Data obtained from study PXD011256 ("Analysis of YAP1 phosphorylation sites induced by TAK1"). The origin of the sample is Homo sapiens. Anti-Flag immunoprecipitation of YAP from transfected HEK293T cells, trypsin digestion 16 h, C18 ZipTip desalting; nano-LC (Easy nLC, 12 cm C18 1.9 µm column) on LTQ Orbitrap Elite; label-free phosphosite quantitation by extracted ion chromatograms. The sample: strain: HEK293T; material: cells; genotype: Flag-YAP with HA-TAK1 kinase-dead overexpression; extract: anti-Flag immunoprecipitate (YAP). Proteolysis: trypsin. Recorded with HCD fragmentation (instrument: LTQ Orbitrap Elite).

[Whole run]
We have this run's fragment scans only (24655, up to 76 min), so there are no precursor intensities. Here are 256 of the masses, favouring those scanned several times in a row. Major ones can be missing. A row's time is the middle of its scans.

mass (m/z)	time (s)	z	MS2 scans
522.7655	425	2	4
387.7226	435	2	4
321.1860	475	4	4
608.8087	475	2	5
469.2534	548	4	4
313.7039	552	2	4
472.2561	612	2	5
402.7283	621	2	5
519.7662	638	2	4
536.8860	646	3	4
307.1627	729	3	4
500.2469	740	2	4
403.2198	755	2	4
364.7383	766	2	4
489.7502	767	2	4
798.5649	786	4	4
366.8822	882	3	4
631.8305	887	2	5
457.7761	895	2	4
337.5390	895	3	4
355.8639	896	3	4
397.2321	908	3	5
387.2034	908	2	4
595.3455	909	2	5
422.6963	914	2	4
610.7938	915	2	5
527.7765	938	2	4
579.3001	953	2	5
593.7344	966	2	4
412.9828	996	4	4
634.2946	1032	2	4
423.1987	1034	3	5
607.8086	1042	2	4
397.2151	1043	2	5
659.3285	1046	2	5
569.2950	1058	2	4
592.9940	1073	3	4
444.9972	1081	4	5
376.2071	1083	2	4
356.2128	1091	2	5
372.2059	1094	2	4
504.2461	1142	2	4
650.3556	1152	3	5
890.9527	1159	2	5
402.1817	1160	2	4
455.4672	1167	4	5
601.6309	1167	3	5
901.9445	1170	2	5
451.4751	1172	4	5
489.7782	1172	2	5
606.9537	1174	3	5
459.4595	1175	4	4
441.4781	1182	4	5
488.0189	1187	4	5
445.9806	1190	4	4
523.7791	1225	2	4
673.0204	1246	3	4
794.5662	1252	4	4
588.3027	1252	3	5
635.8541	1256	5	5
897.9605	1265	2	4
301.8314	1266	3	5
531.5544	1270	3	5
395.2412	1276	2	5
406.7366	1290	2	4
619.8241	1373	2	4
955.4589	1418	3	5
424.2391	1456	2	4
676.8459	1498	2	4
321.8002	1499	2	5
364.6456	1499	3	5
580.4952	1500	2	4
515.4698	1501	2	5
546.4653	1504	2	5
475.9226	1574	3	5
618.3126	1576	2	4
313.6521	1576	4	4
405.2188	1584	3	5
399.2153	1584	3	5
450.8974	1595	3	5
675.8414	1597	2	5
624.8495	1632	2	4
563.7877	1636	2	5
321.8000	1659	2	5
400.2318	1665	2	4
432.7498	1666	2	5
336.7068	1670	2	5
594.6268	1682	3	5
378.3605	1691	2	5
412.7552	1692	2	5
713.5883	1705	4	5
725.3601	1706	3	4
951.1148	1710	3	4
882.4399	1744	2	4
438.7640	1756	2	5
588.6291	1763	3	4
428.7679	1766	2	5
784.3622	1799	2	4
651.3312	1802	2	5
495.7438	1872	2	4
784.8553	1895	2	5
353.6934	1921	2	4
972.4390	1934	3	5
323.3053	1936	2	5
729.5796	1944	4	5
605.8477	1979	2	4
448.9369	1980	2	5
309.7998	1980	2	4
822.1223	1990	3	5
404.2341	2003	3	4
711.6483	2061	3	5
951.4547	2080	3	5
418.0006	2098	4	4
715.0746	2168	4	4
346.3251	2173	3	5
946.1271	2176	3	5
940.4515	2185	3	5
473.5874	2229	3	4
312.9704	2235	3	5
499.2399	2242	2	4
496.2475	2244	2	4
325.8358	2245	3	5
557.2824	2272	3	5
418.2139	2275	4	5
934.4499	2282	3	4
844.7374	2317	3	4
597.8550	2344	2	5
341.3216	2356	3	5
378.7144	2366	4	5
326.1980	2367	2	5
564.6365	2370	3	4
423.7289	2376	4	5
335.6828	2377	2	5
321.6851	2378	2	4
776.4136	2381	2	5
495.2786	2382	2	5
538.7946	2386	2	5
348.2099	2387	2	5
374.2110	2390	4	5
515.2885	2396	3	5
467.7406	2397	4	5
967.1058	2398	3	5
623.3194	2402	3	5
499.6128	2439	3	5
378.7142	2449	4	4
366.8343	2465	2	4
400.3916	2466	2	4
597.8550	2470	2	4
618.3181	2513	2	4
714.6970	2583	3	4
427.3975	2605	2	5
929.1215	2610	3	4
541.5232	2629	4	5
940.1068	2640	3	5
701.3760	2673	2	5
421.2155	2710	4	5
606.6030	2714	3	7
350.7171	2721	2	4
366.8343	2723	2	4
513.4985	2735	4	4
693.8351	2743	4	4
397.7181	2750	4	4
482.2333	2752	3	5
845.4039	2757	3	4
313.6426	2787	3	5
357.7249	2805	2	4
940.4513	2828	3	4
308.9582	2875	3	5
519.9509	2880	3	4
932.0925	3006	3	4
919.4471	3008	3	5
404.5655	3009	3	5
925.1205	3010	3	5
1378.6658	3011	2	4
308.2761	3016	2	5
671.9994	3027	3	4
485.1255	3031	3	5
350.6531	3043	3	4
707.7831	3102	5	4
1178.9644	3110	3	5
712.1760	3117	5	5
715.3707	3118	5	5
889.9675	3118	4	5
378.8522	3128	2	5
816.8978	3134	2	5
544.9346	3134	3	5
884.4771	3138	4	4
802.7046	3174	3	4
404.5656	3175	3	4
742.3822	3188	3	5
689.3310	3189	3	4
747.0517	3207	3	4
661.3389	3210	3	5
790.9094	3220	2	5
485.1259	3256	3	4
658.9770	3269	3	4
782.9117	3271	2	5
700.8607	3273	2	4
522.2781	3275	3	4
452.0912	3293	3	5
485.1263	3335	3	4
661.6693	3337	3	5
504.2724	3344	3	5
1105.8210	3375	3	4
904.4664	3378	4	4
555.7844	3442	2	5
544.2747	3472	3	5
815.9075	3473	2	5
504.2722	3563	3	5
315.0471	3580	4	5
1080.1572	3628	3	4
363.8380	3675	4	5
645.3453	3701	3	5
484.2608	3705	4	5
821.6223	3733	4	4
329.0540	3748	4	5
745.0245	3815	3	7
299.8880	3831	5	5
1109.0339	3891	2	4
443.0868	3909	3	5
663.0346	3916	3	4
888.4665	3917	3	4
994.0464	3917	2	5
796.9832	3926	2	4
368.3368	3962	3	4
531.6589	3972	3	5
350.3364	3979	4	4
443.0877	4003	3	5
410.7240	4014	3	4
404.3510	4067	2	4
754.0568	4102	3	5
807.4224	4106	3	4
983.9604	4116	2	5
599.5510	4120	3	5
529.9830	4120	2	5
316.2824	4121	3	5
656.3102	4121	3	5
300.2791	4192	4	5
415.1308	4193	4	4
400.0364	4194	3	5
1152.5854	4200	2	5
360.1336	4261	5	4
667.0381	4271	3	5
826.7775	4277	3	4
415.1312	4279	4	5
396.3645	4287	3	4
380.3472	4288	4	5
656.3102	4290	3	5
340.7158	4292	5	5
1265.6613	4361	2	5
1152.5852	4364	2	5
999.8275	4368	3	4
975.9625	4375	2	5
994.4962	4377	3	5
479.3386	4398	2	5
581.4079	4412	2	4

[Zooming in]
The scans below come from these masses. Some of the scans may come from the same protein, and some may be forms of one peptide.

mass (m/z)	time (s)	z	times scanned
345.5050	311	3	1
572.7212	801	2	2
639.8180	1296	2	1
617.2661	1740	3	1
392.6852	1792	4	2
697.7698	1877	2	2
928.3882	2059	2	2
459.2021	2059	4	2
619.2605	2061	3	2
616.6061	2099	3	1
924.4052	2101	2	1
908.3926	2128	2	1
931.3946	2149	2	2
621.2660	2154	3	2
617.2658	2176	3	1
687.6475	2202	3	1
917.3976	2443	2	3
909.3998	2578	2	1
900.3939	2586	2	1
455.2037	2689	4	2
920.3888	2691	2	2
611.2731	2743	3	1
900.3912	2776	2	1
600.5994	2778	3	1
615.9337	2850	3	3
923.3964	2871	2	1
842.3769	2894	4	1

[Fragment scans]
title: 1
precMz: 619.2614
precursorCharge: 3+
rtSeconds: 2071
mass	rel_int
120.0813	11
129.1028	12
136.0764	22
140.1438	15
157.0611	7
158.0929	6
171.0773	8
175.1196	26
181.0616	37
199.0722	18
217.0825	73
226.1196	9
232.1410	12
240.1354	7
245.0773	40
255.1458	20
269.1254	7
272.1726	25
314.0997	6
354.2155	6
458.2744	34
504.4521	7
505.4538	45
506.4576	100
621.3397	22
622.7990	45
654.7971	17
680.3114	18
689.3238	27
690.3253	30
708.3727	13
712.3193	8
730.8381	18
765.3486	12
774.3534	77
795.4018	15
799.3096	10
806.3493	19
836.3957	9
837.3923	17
Plausible peptides:
1. DESTDSGLSM(ox)SSYSVPR with a sodium ion in place of a proton (+21.982 Da); the site is not settled | fairly confident, 90%
Explained peaks: 175.1196 = y1; 272.1726 = y2; 458.2744 = y4; 621.3397 = y5; 708.3727 = y6; 795.4018 = y7; 712.3193 = y13++; 806.3493 = y15++; 245.0773 = b2; 158.0929 = y1-NH3; 255.1458 = y2-NH3; 354.2155 = y3-NH3; 680.3114 = y13-CH4SO++; 774.3534 = y15-CH4SO++; 314.0997 = b3-H2O; 217.0825 = a2; 136.0764 = imm Y

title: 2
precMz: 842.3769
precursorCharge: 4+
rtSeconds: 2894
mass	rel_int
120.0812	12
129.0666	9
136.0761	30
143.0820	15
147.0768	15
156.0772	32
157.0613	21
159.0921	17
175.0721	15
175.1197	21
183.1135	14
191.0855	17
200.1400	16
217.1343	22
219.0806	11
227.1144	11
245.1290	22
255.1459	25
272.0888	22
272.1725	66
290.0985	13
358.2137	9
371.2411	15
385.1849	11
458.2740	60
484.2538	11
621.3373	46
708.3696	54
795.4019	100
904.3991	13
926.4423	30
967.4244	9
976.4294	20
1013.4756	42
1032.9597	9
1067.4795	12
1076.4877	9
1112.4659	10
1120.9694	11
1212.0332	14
Compared with scan 1, this peptide measures about 1510.72 Da heavier. The peaks in common include that scan's y1, y2, y4, y5, y6 and y7.
Plausible peptides:
1. SSDPFLNSGTYHSRDESTDSGLSMSSYSVPR | fairly confident, 90%
Explained peaks: 175.1197 = y1; 272.1725 = y2; 371.2411 = y3; 458.2740 = y4; 621.3373 = y5; 708.3696 = y6; 795.4019 = y7; 926.4423 = y8; 1013.4756 = y9; 175.0721 = b2; 290.0985 = b3; 1120.9694 = b21++; 255.1459 = y2-NH3; 157.0613 = b2-H2O; 272.0888 = b3-H2O; 1112.4659 = b21-NH3++; 1212.0332 = b23-H2O++; 147.0768 = a2; 191.0855 = internal SM-CO; 217.1343 = internal PF-CO; 219.0806 = internal SM; 245.1290 = internal PF; 358.2137 = internal PFL; 120.0812 = imm F; 136.0761 = imm Y

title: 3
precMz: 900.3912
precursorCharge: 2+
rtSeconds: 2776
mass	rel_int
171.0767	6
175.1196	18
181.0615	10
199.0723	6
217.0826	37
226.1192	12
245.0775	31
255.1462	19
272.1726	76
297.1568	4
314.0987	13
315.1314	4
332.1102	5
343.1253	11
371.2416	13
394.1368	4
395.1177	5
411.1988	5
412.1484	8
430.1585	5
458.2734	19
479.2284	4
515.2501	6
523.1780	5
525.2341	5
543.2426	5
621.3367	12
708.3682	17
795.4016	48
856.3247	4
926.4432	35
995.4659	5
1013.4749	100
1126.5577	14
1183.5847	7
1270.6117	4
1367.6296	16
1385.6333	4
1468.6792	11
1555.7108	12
Against scan 2, the neutral mass is about 1566.71 Da lighter. The peaks in common include scan 2's y2, y3, y4, y5, y6, y7, y8 and y9.
Plausible peptides:
1. DESTD(-h2o)SGLSMSSYSVPR | tentative, 60%
2. DEST(-h2o)DSGLSMSSYSVPR | doubtful, 25%
Explained peaks, assuming the first: 175.1196 = y1; 272.1726 = y2; 371.2416 = y3; 458.2734 = y4; 621.3367 = y5; 708.3682 = y6; 795.4016 = y7; 926.4432 = y8; 1013.4749 = y9; 1126.5577 = y10; 1183.5847 = y11; 1270.6117 = y12; 1367.6296 = y13; 1468.6792 = y14; 1555.7108 = y15; 245.0775 = b2; 332.1102 = b3; 255.1462 = y2-NH3; 995.4659 = y9-H2O; 314.0987 = b3-H2O; 217.0826 = a2; 171.0767 = internal TD(-h2o)-CO; 181.0615 = internal TD(-h2o)-H2O; 199.0723 = internal TD(-h2o); 343.1253 = internal TD(-h2o)SG

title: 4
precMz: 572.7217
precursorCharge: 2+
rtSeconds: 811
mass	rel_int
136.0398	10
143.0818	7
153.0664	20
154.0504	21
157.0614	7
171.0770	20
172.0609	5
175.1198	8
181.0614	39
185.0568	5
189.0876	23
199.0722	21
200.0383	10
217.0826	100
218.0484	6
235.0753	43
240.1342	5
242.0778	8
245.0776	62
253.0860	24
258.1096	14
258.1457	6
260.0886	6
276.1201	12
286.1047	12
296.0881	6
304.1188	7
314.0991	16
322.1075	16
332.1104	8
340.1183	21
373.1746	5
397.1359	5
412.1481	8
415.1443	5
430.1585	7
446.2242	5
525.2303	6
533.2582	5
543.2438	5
Plausible peptides:
1. DESTDSGLSM(ox)S | tentative, 60%
Explained peaks: 253.0860 = y2; 340.1183 = y3; 245.0776 = b2; 332.1104 = b3; 189.0876 = y2-CH4SO; 235.0753 = y2-H2O; 276.1201 = y3-CH4SO; 322.1075 = y3-H2O; 446.2242 = y5-CH4SO; 533.2582 = y6-CH4SO; 314.0991 = b3-H2O; 415.1443 = b4-H2O; 217.0826 = a2; 304.1188 = a3; 240.1342 = internal SGL-H2O; 242.0778 = internal DSG-H2O; 258.1457 = internal SGL; 260.0886 = internal DSG; 373.1746 = internal DSGL

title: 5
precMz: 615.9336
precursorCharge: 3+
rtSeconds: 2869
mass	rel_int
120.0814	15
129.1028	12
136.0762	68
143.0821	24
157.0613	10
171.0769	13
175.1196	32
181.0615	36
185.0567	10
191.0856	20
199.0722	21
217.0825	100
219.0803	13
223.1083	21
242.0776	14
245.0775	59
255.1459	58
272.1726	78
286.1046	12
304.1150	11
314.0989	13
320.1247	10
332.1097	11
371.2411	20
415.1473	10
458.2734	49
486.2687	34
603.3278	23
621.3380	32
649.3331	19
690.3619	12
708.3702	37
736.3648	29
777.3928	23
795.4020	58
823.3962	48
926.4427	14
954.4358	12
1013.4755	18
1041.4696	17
Plausible peptides:
1. DESTDSGLS(fo)MSSYSVPR | tentative, 40%
2. DESTDS(fo)GLSMSSYSVPR | tentative, 40%
Explained peaks, assuming the first: 175.1196 = y1; 272.1726 = y2; 371.2411 = y3; 458.2734 = y4; 621.3380 = y5; 708.3702 = y6; 795.4020 = y7; 926.4427 = y8; 1041.4696 = y9; 245.0775 = b2; 332.1097 = b3; 255.1459 = y2-NH3; 603.3278 = y5-H2O; 690.3619 = y6-H2O; 777.3928 = y7-H2O; 314.0989 = b3-H2O; 415.1473 = b4-H2O; 217.0825 = a2; 304.1150 = a3; 191.0856 = internal MS-CO; 219.0803 = internal MS; 136.0762 = imm Y

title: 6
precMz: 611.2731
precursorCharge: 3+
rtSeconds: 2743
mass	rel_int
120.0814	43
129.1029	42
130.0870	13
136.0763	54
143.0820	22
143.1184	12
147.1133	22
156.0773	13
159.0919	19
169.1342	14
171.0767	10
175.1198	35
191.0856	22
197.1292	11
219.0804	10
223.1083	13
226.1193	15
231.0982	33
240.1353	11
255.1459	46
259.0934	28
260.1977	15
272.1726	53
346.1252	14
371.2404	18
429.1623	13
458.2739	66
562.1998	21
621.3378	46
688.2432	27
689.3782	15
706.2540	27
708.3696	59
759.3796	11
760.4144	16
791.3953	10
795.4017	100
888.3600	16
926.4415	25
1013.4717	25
Plausible peptides: unknown

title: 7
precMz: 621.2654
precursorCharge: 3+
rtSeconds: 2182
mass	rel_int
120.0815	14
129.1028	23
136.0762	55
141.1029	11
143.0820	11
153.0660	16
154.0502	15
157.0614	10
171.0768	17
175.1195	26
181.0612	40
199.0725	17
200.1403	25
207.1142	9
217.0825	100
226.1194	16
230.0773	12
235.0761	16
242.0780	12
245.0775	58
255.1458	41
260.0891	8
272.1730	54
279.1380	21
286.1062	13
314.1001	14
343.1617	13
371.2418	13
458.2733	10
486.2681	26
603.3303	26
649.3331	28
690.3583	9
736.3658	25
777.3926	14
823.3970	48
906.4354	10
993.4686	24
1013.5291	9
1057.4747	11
Against scan 1, the neutral mass is about 6.01 Da heavier. The peaks in common include that scan's b2, y1 and y2.
Plausible peptides:
1. DESTDSGLSM(ox)SSYS(fo)VPR | fairly confident, 85%
Explained peaks: 175.1195 = y1; 272.1730 = y2; 371.2418 = y3; 486.2681 = y4; 649.3331 = y5; 736.3658 = y6; 823.3970 = y7; 1057.4747 = y9; 245.0775 = b2; 255.1458 = y2-NH3; 906.4354 = y8-CH4SO; 993.4686 = y9-CH4SO; 314.1001 = b3-H2O; 217.0825 = a2; 235.0761 = internal SM(ox); 242.0780 = internal DSG-H2O; 260.0891 = internal DSG; 136.0762 = imm Y

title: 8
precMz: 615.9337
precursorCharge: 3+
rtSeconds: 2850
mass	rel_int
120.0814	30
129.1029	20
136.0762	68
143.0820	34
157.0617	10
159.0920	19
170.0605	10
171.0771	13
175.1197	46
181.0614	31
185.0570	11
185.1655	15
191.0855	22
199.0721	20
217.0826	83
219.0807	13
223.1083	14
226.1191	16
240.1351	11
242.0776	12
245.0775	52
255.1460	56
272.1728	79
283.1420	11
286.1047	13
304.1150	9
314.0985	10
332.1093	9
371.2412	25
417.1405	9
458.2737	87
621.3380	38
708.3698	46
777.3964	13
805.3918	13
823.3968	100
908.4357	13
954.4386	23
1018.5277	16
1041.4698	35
Against scan 7, this peptide measures about 16.00 Da lighter. Recurring here: that scan's b2, y1, y2, y3 and y7. Shifted by that mass: scan 7's y9 to 1041.4698.
Plausible peptides:
1. DESTDSGLSMS(fo)SYSVPR | fairly confident, 90%
Explained peaks: 175.1197 = y1; 272.1728 = y2; 371.2412 = y3; 458.2737 = y4; 621.3380 = y5; 708.3698 = y6; 823.3968 = y7; 954.4386 = y8; 1041.4698 = y9; 245.0775 = b2; 332.1093 = b3; 255.1460 = y2-NH3; 805.3918 = y7-H2O; 314.0985 = b3-H2O; 217.0826 = a2; 304.1150 = a3; 191.0855 = internal SM-CO; 219.0807 = internal SM; 136.0762 = imm Y

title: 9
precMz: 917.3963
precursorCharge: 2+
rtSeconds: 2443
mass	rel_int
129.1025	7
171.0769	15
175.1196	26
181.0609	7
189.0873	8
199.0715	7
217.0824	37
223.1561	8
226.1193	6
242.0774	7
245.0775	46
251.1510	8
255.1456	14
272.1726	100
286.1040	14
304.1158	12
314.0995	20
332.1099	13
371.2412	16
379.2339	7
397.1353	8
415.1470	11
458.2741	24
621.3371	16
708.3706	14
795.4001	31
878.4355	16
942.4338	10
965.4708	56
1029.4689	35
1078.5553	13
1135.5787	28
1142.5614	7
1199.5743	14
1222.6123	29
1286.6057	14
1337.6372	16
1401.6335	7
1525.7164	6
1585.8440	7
Against scan 1, the neutral mass is about 21.98 Da lighter. The peaks in common include scan 1's b2, y1, y2, y4, y5, y6 and y7.
Plausible peptides:
1. DESTDSGLSM(ox)SSYSVPR | confident, 99%
Explained peaks: 175.1196 = y1; 272.1726 = y2; 371.2412 = y3; 458.2741 = y4; 621.3371 = y5; 708.3706 = y6; 795.4001 = y7; 942.4338 = y8; 1029.4689 = y9; 1142.5614 = y10; 1199.5743 = y11; 1286.6057 = y12; 1401.6335 = y13; 245.0775 = b2; 332.1099 = b3; 255.1456 = y2-NH3; 878.4355 = y8-CH4SO; 965.4708 = y9-CH4SO; 1078.5553 = y10-CH4SO; 1135.5787 = y11-CH4SO; 1222.6123 = y12-CH4SO; 1337.6372 = y13-CH4SO; 1525.7164 = y15-CH4SO; 314.0995 = b3-H2O; 415.1470 = b4-H2O; 217.0824 = a2; 304.1158 = a3; 171.0769 = internal ST-H2O; 189.0873 = internal ST

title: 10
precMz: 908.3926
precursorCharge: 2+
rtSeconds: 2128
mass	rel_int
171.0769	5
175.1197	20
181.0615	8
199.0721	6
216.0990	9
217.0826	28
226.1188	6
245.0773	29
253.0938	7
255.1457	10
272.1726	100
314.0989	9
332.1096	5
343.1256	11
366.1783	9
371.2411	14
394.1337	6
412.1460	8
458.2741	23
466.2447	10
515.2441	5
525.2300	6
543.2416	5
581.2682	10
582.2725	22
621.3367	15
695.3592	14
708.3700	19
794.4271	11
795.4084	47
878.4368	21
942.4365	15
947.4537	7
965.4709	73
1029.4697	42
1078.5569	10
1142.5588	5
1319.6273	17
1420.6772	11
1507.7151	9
Plausible peptides:
1. DESTD(-h2o)SGLSM(ox)SSYSVPR | doubtful, 30%
2. DEST(-h2o)DSGLSM(ox)SSYSVPR | doubtful, 30%
3. DESTDS(-h2o)GLSM(ox)SSYSVPR | doubtful, 25%
Explained peaks, assuming the first: 175.1197 = y1; 272.1726 = y2; 371.2411 = y3; 458.2741 = y4; 621.3367 = y5; 708.3700 = y6; 795.4084 = y7; 942.4365 = y8; 1029.4697 = y9; 515.2441 = y9++; 1142.5588 = y10; 245.0773 = b2; 332.1096 = b3; 255.1457 = y2-NH3; 878.4368 = y8-CH4SO; 965.4709 = y9-CH4SO; 1078.5569 = y10-CH4SO; 1319.6273 = y13-CH4SO; 1420.6772 = y14-CH4SO; 1507.7151 = y15-CH4SO; 314.0989 = b3-H2O; 217.0826 = a2; 171.0769 = internal TD(-h2o)-CO; 181.0615 = internal TD(-h2o)-H2O; 199.0721 = internal TD(-h2o); 343.1256 = internal TD(-h2o)SG

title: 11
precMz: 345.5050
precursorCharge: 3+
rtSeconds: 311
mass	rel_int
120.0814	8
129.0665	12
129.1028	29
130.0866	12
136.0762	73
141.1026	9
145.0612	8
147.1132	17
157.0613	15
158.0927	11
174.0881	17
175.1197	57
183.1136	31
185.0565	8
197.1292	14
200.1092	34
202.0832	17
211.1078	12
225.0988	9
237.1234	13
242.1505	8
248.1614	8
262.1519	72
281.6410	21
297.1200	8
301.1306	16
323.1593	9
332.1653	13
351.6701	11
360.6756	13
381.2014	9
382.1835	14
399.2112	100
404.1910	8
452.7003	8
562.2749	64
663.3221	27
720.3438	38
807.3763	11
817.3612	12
Plausible peptides:
1. LNSGTYHSR | confident, 99%
Explained peaks: 175.1197 = y1; 262.1519 = y2; 399.2112 = y3; 200.1092 = y3++; 562.2749 = y4; 281.6410 = y4++; 663.3221 = y5; 332.1653 = y5++; 720.3438 = y6; 360.6756 = y6++; 807.3763 = y7; 404.1910 = y7++; 158.0927 = y1-NH3; 381.2014 = y3-H2O; 382.1835 = y3-NH3; 323.1593 = y5-H2O++; 351.6701 = y6-H2O++; 452.7003 = y8-NH3++; 211.1078 = b2-NH3; 145.0612 = internal SG; 174.0881 = internal NS-CO; 202.0832 = internal NS; 225.0988 = internal HS; 301.1306 = internal YH; 136.0762 = imm Y

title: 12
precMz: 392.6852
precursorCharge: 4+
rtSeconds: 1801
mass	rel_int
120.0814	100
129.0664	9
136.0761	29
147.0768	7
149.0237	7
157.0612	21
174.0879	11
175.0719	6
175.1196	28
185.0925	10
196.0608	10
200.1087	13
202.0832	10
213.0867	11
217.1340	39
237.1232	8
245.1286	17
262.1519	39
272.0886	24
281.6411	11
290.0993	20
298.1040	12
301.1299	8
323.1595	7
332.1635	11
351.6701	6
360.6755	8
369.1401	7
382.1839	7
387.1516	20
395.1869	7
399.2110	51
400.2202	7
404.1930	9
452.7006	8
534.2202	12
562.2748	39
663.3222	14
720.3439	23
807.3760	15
Against scan 11, the neutral mass is about 533.22 Da heavier. The peaks in common include that scan's y4, y4++, y5, y5++, y6, y6++, y7 and y7++.
Plausible peptides:
1. SSDPFLNSGTYHSR | confident, 99%
Explained peaks: 175.1196 = y1; 262.1519 = y2; 399.2110 = y3; 200.1087 = y3++; 562.2748 = y4; 281.6411 = y4++; 663.3222 = y5; 332.1635 = y5++; 720.3439 = y6; 360.6755 = y6++; 807.3760 = y7; 404.1930 = y7++; 175.0719 = b2; 290.0993 = b3; 387.1516 = b4; 534.2202 = b5; 382.1839 = y3-NH3; 323.1595 = y5-H2O++; 351.6701 = y6-H2O++; 395.1869 = y7-H2O++; 452.7006 = y8-NH3++; 157.0612 = b2-H2O; 272.0886 = b3-H2O; 369.1401 = b4-H2O; 147.0768 = a2; 174.0879 = internal NS-CO; 185.0925 = internal DP-CO; 202.0832 = internal NS; 213.0867 = internal DP; 217.1340 = internal PF-CO; 245.1286 = internal PF; 301.1299 = internal YH; 120.0814 = imm F; 136.0761 = imm Y

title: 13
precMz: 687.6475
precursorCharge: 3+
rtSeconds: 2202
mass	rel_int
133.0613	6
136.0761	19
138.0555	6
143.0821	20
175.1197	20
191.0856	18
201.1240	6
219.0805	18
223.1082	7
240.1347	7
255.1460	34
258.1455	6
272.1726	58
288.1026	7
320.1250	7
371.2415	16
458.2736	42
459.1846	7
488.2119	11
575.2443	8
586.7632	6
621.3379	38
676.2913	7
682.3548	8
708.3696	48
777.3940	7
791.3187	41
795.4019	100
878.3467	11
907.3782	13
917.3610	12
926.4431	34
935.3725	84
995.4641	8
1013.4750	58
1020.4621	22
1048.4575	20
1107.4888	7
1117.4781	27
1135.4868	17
Relative to scan 2, the neutral mass is about 1305.56 Da lighter. The peaks in common include scan 2's y2, y3, y4, y5, y6, y7, y8 and y9.
Plausible peptides:
1. SRDESTDSGLSMSSYSVPR | confident, 99%
Explained peaks: 175.1197 = y1; 272.1726 = y2; 371.2415 = y3; 458.2736 = y4; 621.3379 = y5; 708.3696 = y6; 795.4019 = y7; 926.4431 = y8; 1013.4750 = y9; 488.2119 = b4; 575.2443 = b5; 676.2913 = b6; 791.3187 = b7; 878.3467 = b8; 935.3725 = b9; 1048.4575 = b10; 1135.4868 = b11; 255.1460 = y2-NH3; 777.3940 = y7-H2O; 995.4641 = y9-H2O; 917.3610 = b9-H2O; 459.1846 = b9-H2O++; 1117.4781 = b11-H2O; 907.3782 = a9; 1020.4621 = a10; 1107.4888 = a11; 191.0856 = internal SM-CO; 201.1240 = internal LS; 219.0805 = internal SM; 240.1347 = internal SGL-H2O; 258.1455 = internal SGL; 136.0761 = imm Y

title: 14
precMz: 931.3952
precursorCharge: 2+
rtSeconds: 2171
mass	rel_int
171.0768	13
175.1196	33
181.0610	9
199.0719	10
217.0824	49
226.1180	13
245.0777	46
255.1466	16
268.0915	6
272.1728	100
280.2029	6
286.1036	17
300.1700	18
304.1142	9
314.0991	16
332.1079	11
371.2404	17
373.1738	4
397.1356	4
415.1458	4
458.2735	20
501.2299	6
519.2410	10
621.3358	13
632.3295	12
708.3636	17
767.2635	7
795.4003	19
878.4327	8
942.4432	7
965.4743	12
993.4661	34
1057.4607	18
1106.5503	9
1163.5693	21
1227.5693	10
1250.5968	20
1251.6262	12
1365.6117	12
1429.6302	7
The same neutral mass as scan 7, at another charge and at about the same time. A modification may sit on another residue here, which would move the fragments between the two sites. Shared peaks include that scan's b2, y1, y2, y3 and y9.
Plausible peptides:
1. DESTDSGLS(fo)M(ox)SSYSVPR | fairly confident, 90%
Explained peaks: 175.1196 = y1; 272.1728 = y2; 371.2404 = y3; 458.2735 = y4; 621.3358 = y5; 708.3636 = y6; 795.4003 = y7; 942.4432 = y8; 1057.4607 = y9; 1227.5693 = y11; 1429.6302 = y13; 245.0777 = b2; 332.1079 = b3; 255.1466 = y2-NH3; 878.4327 = y8-CH4SO; 993.4661 = y9-CH4SO; 1106.5503 = y10-CH4SO; 1163.5693 = y11-CH4SO; 1250.5968 = y12-CH4SO; 314.0991 = b3-H2O; 415.1458 = b4-H2O; 217.0824 = a2; 304.1142 = a3; 373.1738 = internal DSGL

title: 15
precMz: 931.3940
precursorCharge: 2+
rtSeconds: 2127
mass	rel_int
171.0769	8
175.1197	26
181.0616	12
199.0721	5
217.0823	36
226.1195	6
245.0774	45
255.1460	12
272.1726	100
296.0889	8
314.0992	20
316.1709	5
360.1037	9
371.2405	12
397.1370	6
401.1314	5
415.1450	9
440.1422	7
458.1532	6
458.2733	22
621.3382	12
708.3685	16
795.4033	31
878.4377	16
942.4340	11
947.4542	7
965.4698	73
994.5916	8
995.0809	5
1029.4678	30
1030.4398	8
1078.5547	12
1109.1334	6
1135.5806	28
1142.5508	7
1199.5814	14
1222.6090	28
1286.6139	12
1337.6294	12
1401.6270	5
Same neutral mass as scan 7, at another charge. A modification may sit on another residue here, which would move the fragments between the two sites. The peaks in common include that scan's b2, y1, y2 and y3.
Plausible peptides:
1. DES(fo)TDSGLSM(ox)SSYSVPR | tentative, 55%
2. DEST(fo)DSGLSM(ox)SSYSVPR | doubtful, 30%
Explained peaks, assuming the first: 175.1197 = y1; 272.1726 = y2; 371.2405 = y3; 458.2733 = y4; 621.3382 = y5; 708.3685 = y6; 795.4033 = y7; 942.4340 = y8; 1029.4678 = y9; 1142.5508 = y10; 1199.5814 = y11; 1286.6139 = y12; 1401.6270 = y13; 245.0774 = b2; 360.1037 = b3; 255.1460 = y2-NH3; 878.4377 = y8-CH4SO; 965.4698 = y9-CH4SO; 1078.5547 = y10-CH4SO; 1135.5806 = y11-CH4SO; 1222.6090 = y12-CH4SO; 1337.6294 = y13-CH4SO; 217.0823 = a2

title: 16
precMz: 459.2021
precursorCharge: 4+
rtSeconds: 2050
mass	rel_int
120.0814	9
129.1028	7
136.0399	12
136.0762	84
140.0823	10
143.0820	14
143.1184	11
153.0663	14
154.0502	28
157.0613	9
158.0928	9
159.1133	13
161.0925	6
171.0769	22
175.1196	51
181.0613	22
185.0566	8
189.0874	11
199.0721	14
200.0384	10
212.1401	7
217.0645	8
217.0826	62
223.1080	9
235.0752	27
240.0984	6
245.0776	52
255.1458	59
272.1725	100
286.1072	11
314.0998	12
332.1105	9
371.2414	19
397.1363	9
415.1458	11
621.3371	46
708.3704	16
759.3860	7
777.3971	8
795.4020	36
Same neutral mass as scan 9, at another charge, but 7 min earlier. The peaks in common include that scan's b2, b3, y1, y2, y3, y5, y6 and y7.
Plausible peptides:
1. DESTDSGLSM(ox)SSYSVPR | confident, 99%
Explained peaks: 175.1196 = y1; 272.1725 = y2; 371.2414 = y3; 621.3371 = y5; 708.3704 = y6; 795.4020 = y7; 245.0776 = b2; 332.1105 = b3; 158.0928 = y1-NH3; 255.1458 = y2-NH3; 777.3971 = y7-H2O; 314.0998 = b3-H2O; 415.1458 = b4-H2O; 217.0826 = a2; 161.0925 = internal ST-CO; 171.0769 = internal ST-H2O; 189.0874 = internal ST; 217.0645 = internal SM(ox)-H2O; 235.0752 = internal SM(ox); 136.0762 = imm Y

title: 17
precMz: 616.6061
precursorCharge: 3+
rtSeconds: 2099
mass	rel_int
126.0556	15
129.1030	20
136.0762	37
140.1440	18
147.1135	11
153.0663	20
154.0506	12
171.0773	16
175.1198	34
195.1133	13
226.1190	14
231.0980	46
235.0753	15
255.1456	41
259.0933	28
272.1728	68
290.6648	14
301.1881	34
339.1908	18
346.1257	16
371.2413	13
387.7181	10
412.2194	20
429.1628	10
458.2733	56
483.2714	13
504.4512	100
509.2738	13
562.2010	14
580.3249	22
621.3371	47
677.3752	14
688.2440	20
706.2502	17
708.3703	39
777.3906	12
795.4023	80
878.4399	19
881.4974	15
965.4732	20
Plausible peptides: unknown

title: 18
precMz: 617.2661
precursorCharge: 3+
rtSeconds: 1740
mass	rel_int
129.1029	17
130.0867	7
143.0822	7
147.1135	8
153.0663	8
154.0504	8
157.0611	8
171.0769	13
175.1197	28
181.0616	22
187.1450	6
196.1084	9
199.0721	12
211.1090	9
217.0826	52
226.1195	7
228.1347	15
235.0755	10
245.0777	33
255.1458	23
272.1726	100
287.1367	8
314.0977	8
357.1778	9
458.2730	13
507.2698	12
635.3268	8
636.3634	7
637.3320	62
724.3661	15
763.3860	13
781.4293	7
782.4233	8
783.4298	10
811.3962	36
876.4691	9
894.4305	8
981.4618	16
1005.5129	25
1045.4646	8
Plausible peptides: unknown

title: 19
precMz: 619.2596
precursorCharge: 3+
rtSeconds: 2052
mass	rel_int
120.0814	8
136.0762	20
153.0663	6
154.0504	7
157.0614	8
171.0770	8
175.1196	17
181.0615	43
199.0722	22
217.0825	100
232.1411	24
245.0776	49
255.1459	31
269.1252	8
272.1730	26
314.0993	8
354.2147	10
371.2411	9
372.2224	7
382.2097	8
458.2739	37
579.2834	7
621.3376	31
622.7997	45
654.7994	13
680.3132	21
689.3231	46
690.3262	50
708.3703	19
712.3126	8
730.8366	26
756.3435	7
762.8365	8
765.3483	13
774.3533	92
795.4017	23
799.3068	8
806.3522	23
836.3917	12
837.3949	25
Same precursor as scan 1 and at about the same time. Shared peaks include scan 1's y1, y2, y4, y5, y6, y7, y13++ and y15++.
Plausible peptides:
1. DESTDSGLSM(ox)SSYSVPR, carrying a sodium ion in place of a proton (+21.982 Da) at an undetermined site | fairly confident, 90%
Explained peaks: 175.1196 = y1; 272.1730 = y2; 371.2411 = y3; 458.2739 = y4; 621.3376 = y5; 708.3703 = y6; 795.4017 = y7; 712.3126 = y13++; 762.8365 = y14++; 806.3522 = y15++; 245.0776 = b2; 255.1459 = y2-NH3; 354.2147 = y3-NH3; 680.3132 = y13-CH4SO++; 730.8366 = y14-CH4SO++; 774.3533 = y15-CH4SO++; 314.0993 = b3-H2O; 217.0825 = a2; 136.0762 = imm Y

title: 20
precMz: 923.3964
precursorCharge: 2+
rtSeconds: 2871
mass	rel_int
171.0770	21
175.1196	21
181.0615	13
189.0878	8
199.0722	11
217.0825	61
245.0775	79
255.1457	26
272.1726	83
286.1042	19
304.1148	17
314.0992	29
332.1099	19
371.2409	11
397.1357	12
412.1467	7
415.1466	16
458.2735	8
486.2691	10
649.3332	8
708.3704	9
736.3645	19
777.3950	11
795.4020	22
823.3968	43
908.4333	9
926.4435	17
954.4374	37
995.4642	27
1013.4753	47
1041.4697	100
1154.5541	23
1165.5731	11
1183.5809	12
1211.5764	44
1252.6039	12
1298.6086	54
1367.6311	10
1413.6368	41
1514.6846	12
Same neutral mass as scan 8, at another charge and at about the same time. A modification may sit on another residue here, which would move the fragments between the two sites. The peaks in common include that scan's b2, b3, y1, y2, y3, y7, y8 and y9.
Plausible peptides:
1. DESTDSGLSMSSYS(fo)VPR | leaning, 75%
2. DESTDSGLSMSS(fo)YSVPR | doubtful, 5%
Explained peaks, assuming the first: 175.1196 = y1; 272.1726 = y2; 371.2409 = y3; 486.2691 = y4; 649.3332 = y5; 736.3645 = y6; 823.3968 = y7; 954.4374 = y8; 1041.4697 = y9; 1154.5541 = y10; 1211.5764 = y11; 1298.6086 = y12; 1413.6368 = y13; 1514.6846 = y14; 245.0775 = b2; 332.1099 = b3; 255.1457 = y2-NH3; 314.0992 = b3-H2O; 415.1466 = b4-H2O; 217.0825 = a2; 304.1148 = a3; 171.0770 = internal ST-H2O; 189.0878 = internal ST

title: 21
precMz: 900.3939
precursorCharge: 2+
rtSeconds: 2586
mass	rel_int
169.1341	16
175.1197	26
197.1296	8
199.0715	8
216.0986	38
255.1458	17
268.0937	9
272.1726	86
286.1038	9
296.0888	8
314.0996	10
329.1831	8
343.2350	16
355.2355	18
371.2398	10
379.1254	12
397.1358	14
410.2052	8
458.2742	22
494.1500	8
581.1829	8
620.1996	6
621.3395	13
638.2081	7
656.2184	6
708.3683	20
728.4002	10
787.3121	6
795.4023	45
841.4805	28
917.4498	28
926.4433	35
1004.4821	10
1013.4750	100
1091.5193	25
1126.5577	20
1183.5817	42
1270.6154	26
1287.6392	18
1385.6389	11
Plausible peptides:
1. D(-h2o)ESTDSGLSMSSYSVPR | tentative, 45%
2. DES(-h2o)TDSGLSMSSYSVPR | doubtful, 35%
3. DE(-h2o)STDSGLSMSSYSVPR | doubtful, 10%
Explained peaks, assuming the first: 175.1197 = y1; 272.1726 = y2; 371.2398 = y3; 458.2742 = y4; 621.3395 = y5; 708.3683 = y6; 795.4023 = y7; 926.4433 = y8; 1013.4750 = y9; 1126.5577 = y10; 1183.5817 = y11; 1270.6154 = y12; 1385.6389 = y13; 314.0996 = b3; 787.3121 = b8; 255.1458 = y2-NH3; 296.0888 = b3-H2O; 397.1358 = b4-H2O; 656.2184 = b7-H2O; 199.0715 = a2; 286.1038 = a3; 169.1341 = internal VP-CO; 197.1296 = internal VP

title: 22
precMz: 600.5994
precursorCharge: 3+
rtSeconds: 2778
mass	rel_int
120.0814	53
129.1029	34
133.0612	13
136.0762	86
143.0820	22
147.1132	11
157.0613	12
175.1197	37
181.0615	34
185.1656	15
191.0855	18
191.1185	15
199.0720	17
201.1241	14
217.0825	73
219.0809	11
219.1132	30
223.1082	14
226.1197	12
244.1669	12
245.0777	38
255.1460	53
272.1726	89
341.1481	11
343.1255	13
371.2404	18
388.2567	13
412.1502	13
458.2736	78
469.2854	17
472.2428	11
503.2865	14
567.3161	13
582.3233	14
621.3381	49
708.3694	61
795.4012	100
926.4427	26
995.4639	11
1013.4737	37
Plausible peptides: unidentified

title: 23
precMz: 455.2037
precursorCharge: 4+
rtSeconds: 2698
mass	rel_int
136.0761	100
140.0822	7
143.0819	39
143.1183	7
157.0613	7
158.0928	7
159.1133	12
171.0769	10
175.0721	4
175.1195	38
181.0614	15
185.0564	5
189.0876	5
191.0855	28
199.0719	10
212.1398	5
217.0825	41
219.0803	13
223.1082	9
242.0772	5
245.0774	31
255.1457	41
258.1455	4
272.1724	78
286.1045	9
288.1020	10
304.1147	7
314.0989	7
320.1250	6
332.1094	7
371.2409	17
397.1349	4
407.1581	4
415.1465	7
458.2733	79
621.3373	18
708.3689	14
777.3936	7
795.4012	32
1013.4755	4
Compared with scan 9, this peptide measures about 15.99 Da lighter. Recurring here: that scan's b3, y1, y2, y3, y4, y5, y6 and y7. Shifted by that mass: scan 9's y9 to 1013.4755.
Plausible peptides:
1. DESTDSGLSMSSYSVPR | confident, 99%
Explained peaks: 175.1195 = y1; 272.1724 = y2; 371.2409 = y3; 458.2733 = y4; 621.3373 = y5; 708.3689 = y6; 795.4012 = y7; 1013.4755 = y9; 245.0774 = b2; 332.1094 = b3; 158.0928 = y1-NH3; 255.1457 = y2-NH3; 777.3936 = y7-H2O; 314.0989 = b3-H2O; 415.1465 = b4-H2O; 217.0825 = a2; 304.1147 = a3; 157.0613 = internal SS-H2O; 171.0769 = internal ST-H2O; 175.0721 = internal SS; 189.0876 = internal ST; 191.0855 = internal SM-CO; 219.0803 = internal SM; 258.1455 = internal SGL; 136.0761 = imm Y

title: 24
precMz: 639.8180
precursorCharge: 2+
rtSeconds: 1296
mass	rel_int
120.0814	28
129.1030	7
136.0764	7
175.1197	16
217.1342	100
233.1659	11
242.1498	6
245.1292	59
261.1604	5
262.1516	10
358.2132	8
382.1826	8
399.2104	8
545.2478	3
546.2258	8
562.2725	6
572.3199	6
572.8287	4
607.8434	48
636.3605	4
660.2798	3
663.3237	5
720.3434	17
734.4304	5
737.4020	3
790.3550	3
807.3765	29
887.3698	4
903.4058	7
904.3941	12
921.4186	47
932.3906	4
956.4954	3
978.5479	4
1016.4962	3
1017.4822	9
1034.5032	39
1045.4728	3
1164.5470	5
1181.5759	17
Compared with scan 11, the neutral mass is about 244.13 Da heavier. Shared peaks include that scan's y1, y2, y3, y4, y5, y6 and y7.
Plausible peptides:
1. PFLNSGTYHSR | confident, 99%
Explained peaks: 175.1197 = y1; 262.1516 = y2; 399.2104 = y3; 562.2725 = y4; 663.3237 = y5; 720.3434 = y6; 807.3765 = y7; 921.4186 = y8; 1034.5032 = y9; 1181.5759 = y10; 245.1292 = b2; 358.2132 = b3; 1017.4822 = b9; 382.1826 = y3-NH3; 545.2478 = y4-NH3; 790.3550 = y7-NH3; 903.4058 = y8-H2O; 904.3941 = y8-NH3; 1016.4962 = y9-H2O; 1164.5470 = y10-NH3; 217.1342 = a2; 233.1659 = internal FL-CO; 261.1604 = internal FL; 120.0814 = imm F; 136.0764 = imm Y

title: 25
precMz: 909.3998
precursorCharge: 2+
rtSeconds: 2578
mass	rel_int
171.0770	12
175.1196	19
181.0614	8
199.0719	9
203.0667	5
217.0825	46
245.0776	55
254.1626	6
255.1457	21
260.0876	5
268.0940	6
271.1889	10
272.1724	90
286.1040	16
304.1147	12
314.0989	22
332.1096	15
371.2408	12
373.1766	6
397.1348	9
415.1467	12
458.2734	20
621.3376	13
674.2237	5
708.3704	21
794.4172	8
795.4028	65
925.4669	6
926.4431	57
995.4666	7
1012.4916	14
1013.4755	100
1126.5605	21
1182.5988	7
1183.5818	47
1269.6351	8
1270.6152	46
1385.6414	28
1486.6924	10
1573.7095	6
Same neutral mass as scan 23, at another charge, but 2 min earlier. Recurring here: scan 23's y1, y2, y3, y4, y5, y6, y7 and y9.
Plausible peptides:
1. DESTDSGLSMSSYSVPR | confident, 99%
Explained peaks: 175.1196 = y1; 272.1724 = y2; 371.2408 = y3; 458.2734 = y4; 621.3376 = y5; 708.3704 = y6; 795.4028 = y7; 926.4431 = y8; 1013.4755 = y9; 1126.5605 = y10; 1183.5818 = y11; 1270.6152 = y12; 1385.6414 = y13; 1486.6924 = y14; 1573.7095 = y15; 245.0776 = b2; 332.1096 = b3; 254.1626 = y2-H2O; 255.1457 = y2-NH3; 995.4666 = y9-H2O; 314.0989 = b3-H2O; 415.1467 = b4-H2O; 674.2237 = b7-H2O; 217.0825 = a2; 304.1147 = a3; 203.0667 = internal DS; 260.0876 = internal DSG

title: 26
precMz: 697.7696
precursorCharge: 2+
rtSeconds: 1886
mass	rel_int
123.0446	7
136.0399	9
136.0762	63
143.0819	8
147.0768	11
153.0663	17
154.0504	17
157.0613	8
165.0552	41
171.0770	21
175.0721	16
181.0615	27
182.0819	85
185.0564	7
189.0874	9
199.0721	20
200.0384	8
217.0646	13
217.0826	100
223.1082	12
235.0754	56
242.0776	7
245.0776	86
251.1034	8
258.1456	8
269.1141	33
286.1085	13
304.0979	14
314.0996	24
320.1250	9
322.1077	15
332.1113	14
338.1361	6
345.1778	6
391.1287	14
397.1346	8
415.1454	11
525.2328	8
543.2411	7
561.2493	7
Compared with scan 9, the neutral mass is about 439.25 Da lighter. Recurring here: that scan's b2 and b3. Shifted by that mass: scan 9's y5 to 182.0819 (y1 here), y6 to 269.1141 (y2 here).
Plausible peptides:
1. DESTDSGLSM(ox)SSY | leaning, 65%
Explained peaks: 182.0819 = y1; 269.1141 = y2; 245.0776 = b2; 332.1113 = b3; 251.1034 = y2-H2O; 338.1361 = y3-H2O; 314.0996 = b3-H2O; 415.1454 = b4-H2O; 217.0826 = a2; 147.0768 = internal SS-CO; 157.0613 = internal SS-H2O; 171.0770 = internal ST-H2O; 175.0721 = internal SS; 189.0874 = internal ST; 217.0646 = internal SM(ox)-H2O; 235.0754 = internal SM(ox); 258.1456 = internal SGL; 304.0979 = internal SM(ox)S-H2O; 322.1077 = internal SM(ox)S; 345.1778 = internal SGLS; 136.0762 = imm Y

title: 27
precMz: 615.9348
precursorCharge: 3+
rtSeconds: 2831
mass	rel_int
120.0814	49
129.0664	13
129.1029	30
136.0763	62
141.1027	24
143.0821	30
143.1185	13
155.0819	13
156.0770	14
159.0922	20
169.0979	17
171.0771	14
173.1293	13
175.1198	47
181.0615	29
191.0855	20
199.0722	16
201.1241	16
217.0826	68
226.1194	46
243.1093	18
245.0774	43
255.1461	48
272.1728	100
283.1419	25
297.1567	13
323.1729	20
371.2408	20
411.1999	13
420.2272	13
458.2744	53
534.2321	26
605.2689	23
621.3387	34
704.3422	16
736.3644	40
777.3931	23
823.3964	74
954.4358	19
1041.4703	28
The same precursor as scan 8 and at about the same time. A modification may sit on another residue here, which would move the fragments between the two sites. Recurring here: that scan's y1, y2, y3, y4, y5, y7, y8 and y9.
Plausible peptides:
1. DESTDSGLSMSS(fo)YSVPR | fairly confident, 90%
Explained peaks: 175.1198 = y1; 272.1728 = y2; 371.2408 = y3; 458.2744 = y4; 621.3387 = y5; 736.3644 = y6; 823.3964 = y7; 954.4358 = y8; 1041.4703 = y9; 245.0774 = b2; 255.1461 = y2-NH3; 217.0826 = a2; 173.1293 = internal LS-CO; 201.1241 = internal LS; 136.0763 = imm Y

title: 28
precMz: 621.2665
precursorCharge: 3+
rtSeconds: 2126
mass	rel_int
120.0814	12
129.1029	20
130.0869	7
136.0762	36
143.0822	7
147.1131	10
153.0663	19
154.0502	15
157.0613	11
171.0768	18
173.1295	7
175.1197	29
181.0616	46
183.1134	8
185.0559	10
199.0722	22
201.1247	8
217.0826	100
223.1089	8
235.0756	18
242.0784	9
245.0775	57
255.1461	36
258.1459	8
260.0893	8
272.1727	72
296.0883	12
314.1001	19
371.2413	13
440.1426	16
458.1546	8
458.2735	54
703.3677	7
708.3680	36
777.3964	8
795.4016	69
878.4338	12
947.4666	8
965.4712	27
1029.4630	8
Plausible peptides:
1. DESTDS(fo)GLSM(ox)SSYSVPR | tentative, 45%
2. DEST(fo)DSGLSM(ox)SSYSVPR | doubtful, 20%
3. DESTDSGLS(fo)M(ox)SSYSVPR | doubtful, 10%
4. DES(fo)TDSGLSM(ox)SSYSVPR | doubtful, 5%
Explained peaks, assuming the first: 175.1197 = y1; 272.1727 = y2; 371.2413 = y3; 458.2735 = y4; 708.3680 = y6; 795.4016 = y7; 1029.4630 = y9; 245.0775 = b2; 255.1461 = y2-NH3; 777.3964 = y7-H2O; 878.4338 = y8-CH4SO; 965.4712 = y9-CH4SO; 314.1001 = b3-H2O; 217.0826 = a2; 173.1295 = internal LS-CO; 183.1134 = internal LS-H2O; 201.1247 = internal LS; 235.0756 = internal SM(ox); 258.1459 = internal GLS; 136.0762 = imm Y

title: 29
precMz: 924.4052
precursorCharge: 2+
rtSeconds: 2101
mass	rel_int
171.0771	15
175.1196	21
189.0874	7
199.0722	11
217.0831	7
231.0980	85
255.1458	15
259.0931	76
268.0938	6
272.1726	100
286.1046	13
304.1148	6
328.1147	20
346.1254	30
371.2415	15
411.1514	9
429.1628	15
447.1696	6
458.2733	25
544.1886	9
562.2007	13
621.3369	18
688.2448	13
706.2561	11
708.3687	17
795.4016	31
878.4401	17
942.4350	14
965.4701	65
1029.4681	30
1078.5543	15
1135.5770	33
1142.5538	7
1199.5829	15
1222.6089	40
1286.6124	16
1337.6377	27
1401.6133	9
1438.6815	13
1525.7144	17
Plausible peptides: not identified

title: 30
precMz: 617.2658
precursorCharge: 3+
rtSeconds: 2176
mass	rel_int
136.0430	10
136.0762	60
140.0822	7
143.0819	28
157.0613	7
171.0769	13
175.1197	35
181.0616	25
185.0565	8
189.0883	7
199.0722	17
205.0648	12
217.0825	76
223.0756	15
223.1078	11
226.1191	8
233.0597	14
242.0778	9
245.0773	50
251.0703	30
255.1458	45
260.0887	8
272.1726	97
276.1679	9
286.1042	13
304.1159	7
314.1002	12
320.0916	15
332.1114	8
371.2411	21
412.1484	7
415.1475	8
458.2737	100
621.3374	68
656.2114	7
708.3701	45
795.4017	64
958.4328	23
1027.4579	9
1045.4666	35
Compared with scan 23, the neutral mass is about 31.99 Da heavier. Recurring here: that scan's b3, y1, y2, y3, y4, y5, y6 and y7. Shifted by that mass: that scan's y9 to 1045.4666.
Plausible peptides:
1. DESTDSGLSM(diox)SSYSVPR | fairly confident, 90%
Explained peaks: 175.1197 = y1; 272.1726 = y2; 371.2411 = y3; 458.2737 = y4; 621.3374 = y5; 708.3701 = y6; 795.4017 = y7; 958.4328 = y8; 1045.4666 = y9; 245.0773 = b2; 332.1114 = b3; 255.1458 = y2-NH3; 1027.4579 = y9-H2O; 314.1002 = b3-H2O; 415.1475 = b4-H2O; 217.0825 = a2; 304.1159 = a3; 171.0769 = internal ST-H2O; 189.0883 = internal ST; 223.0756 = internal SM(diox)-CO; 233.0597 = internal SM(diox)-H2O; 242.0778 = internal DSG-H2O; 251.0703 = internal SM(diox); 260.0887 = internal DSG; 136.0762 = imm Y

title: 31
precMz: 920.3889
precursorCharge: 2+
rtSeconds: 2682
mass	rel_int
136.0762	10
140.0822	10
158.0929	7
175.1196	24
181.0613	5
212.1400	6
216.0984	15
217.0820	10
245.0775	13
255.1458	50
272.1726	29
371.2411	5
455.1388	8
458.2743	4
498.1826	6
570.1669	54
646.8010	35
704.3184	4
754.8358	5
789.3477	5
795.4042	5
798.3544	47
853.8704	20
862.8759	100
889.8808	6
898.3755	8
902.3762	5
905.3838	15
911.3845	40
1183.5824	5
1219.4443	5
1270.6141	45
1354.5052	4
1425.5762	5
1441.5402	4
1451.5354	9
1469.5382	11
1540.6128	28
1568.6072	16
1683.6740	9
Relative to scan 19, the neutral mass is about 15.99 Da lighter. Recurring here: that scan's b2, y1, y2, y3, y4 and y7. Moved by the same mass, divided by the ion's charge: that scan's y13++ to 704.3184, y14++ to 754.8358, y15++ to 798.3544.
Plausible peptides:
1. DESTDSGLSMSSYSVPR and a sodium ion in place of a proton (+21.982 Da), position not fixed by the fragments | fairly confident, 90%
Explained peaks: 175.1196 = y1; 272.1726 = y2; 371.2411 = y3; 458.2743 = y4; 795.4042 = y7; 1183.5824 = y11; 1270.6141 = y12; 704.3184 = y13++; 754.8358 = y14++; 798.3544 = y15++; 862.8759 = y16++; 245.0775 = b2; 570.1669 = b5; 1219.4443 = b12; 1469.5382 = b14; 1568.6072 = b15; 158.0929 = y1-NH3; 255.1458 = y2-NH3; 789.3477 = y15-H2O++; 853.8704 = y16-H2O++; 1451.5354 = b14-H2O; 217.0820 = a2; 1441.5402 = a14; 1540.6128 = a15; 911.3845 = parent-H2O++; 455.1388 = internal ESTD(na); 136.0762 = imm Y

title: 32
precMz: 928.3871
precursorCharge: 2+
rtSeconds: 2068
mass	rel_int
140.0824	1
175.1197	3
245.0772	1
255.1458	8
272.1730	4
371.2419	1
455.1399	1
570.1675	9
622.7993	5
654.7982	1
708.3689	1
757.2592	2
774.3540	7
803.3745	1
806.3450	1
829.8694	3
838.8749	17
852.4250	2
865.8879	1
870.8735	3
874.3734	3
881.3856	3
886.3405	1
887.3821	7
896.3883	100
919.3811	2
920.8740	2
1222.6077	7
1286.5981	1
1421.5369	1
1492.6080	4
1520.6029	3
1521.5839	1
Plausible peptides:
1. DESTDSGLSM(ox)SSYSVPR with a sodium ion in place of a proton (+21.982 Da); the site is not settled | tentative, 40%
Explained peaks: 175.1197 = y1; 272.1730 = y2; 371.2419 = y3; 708.3689 = y6; 1286.5981 = y12; 806.3450 = y15++; 870.8735 = y16++; 245.0772 = b2; 570.1675 = b5; 255.1458 = y2-NH3; 1222.6077 = y12-CH4SO; 774.3540 = y15-CH4SO++; 838.8749 = y16-CH4SO++; 1421.5369 = b14-CH4SO; 1520.6029 = b15-CH4SO; 896.3883 = parent-CH4SO++; 919.3811 = parent-H2O++

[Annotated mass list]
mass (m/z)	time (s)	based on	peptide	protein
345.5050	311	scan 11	LNSGTYHSR	YAP1
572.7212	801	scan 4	DESTDSGLSM(ox)S (uncertain)	YAP1, if the peptide is right
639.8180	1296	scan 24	PFLNSGTYHSR	YAP1
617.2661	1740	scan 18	unknown	-
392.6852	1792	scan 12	SSDPFLNSGTYHSR	YAP1
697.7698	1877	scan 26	DESTDSGLSM(ox)SSY (uncertain)	YAP1, if the peptide is right
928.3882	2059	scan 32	DESTDSGLSM(ox)SSYSVPR plus a sodium ion in place of a proton (+21.982 Da), site not determined (only a guess)	YAP1, if the peptide is right
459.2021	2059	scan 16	DESTDSGLSM(ox)SSYSVPR	YAP1
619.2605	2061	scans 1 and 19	DESTDSGLSM(ox)SSYSVPR with a sodium ion in place of a proton (+21.982 Da); the site is not settled	YAP1
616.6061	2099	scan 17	unknown	-
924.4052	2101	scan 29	unknown	-
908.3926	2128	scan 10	DESTD(-h2o)SGLSM(ox)SSYSVPR (site uncertain)	YAP1
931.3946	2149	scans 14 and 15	DESTDSGLS(fo)M(ox)SSYSVPR	YAP1
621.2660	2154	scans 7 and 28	DESTDSGLSM(ox)SSYS(fo)VPR	YAP1
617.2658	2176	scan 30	DESTDSGLSM(diox)SSYSVPR	YAP1
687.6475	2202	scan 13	SRDESTDSGLSMSSYSVPR	YAP1
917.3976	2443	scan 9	DESTDSGLSM(ox)SSYSVPR	YAP1
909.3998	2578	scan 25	DESTDSGLSMSSYSVPR	YAP1
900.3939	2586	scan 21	D(-h2o)ESTDSGLSMSSYSVPR (site uncertain)	YAP1
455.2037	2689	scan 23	DESTDSGLSMSSYSVPR	YAP1
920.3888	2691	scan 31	DESTDSGLSMSSYSVPR plus a sodium ion in place of a proton (+21.982 Da), site not determined	YAP1
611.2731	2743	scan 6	unknown	-
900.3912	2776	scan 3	DESTD(-h2o)SGLSMSSYSVPR (site uncertain)	YAP1
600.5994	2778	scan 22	unknown	-
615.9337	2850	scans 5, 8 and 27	DESTDSGLSMS(fo)SYSVPR	YAP1
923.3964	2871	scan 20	DESTDSGLSMSSYS(fo)VPR (uncertain)	YAP1, if the peptide is right
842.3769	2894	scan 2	SSDPFLNSGTYHSRDESTDSGLSMSSYSVPR	YAP1

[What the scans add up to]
- Scans 1, 2, 3, 7, 8, 9, 10, 11, 12, 13, 14, 15, 16, 19, 21, 23, 24, 25, 27, 28, 30 and 31: 6 peptides of Transcriptional coactivator YAP1 (YAP1, P46937). These scans cover residues 381-411 of its 504 residues. Scans 4, 5, 20, 26 and 32 may belong here too.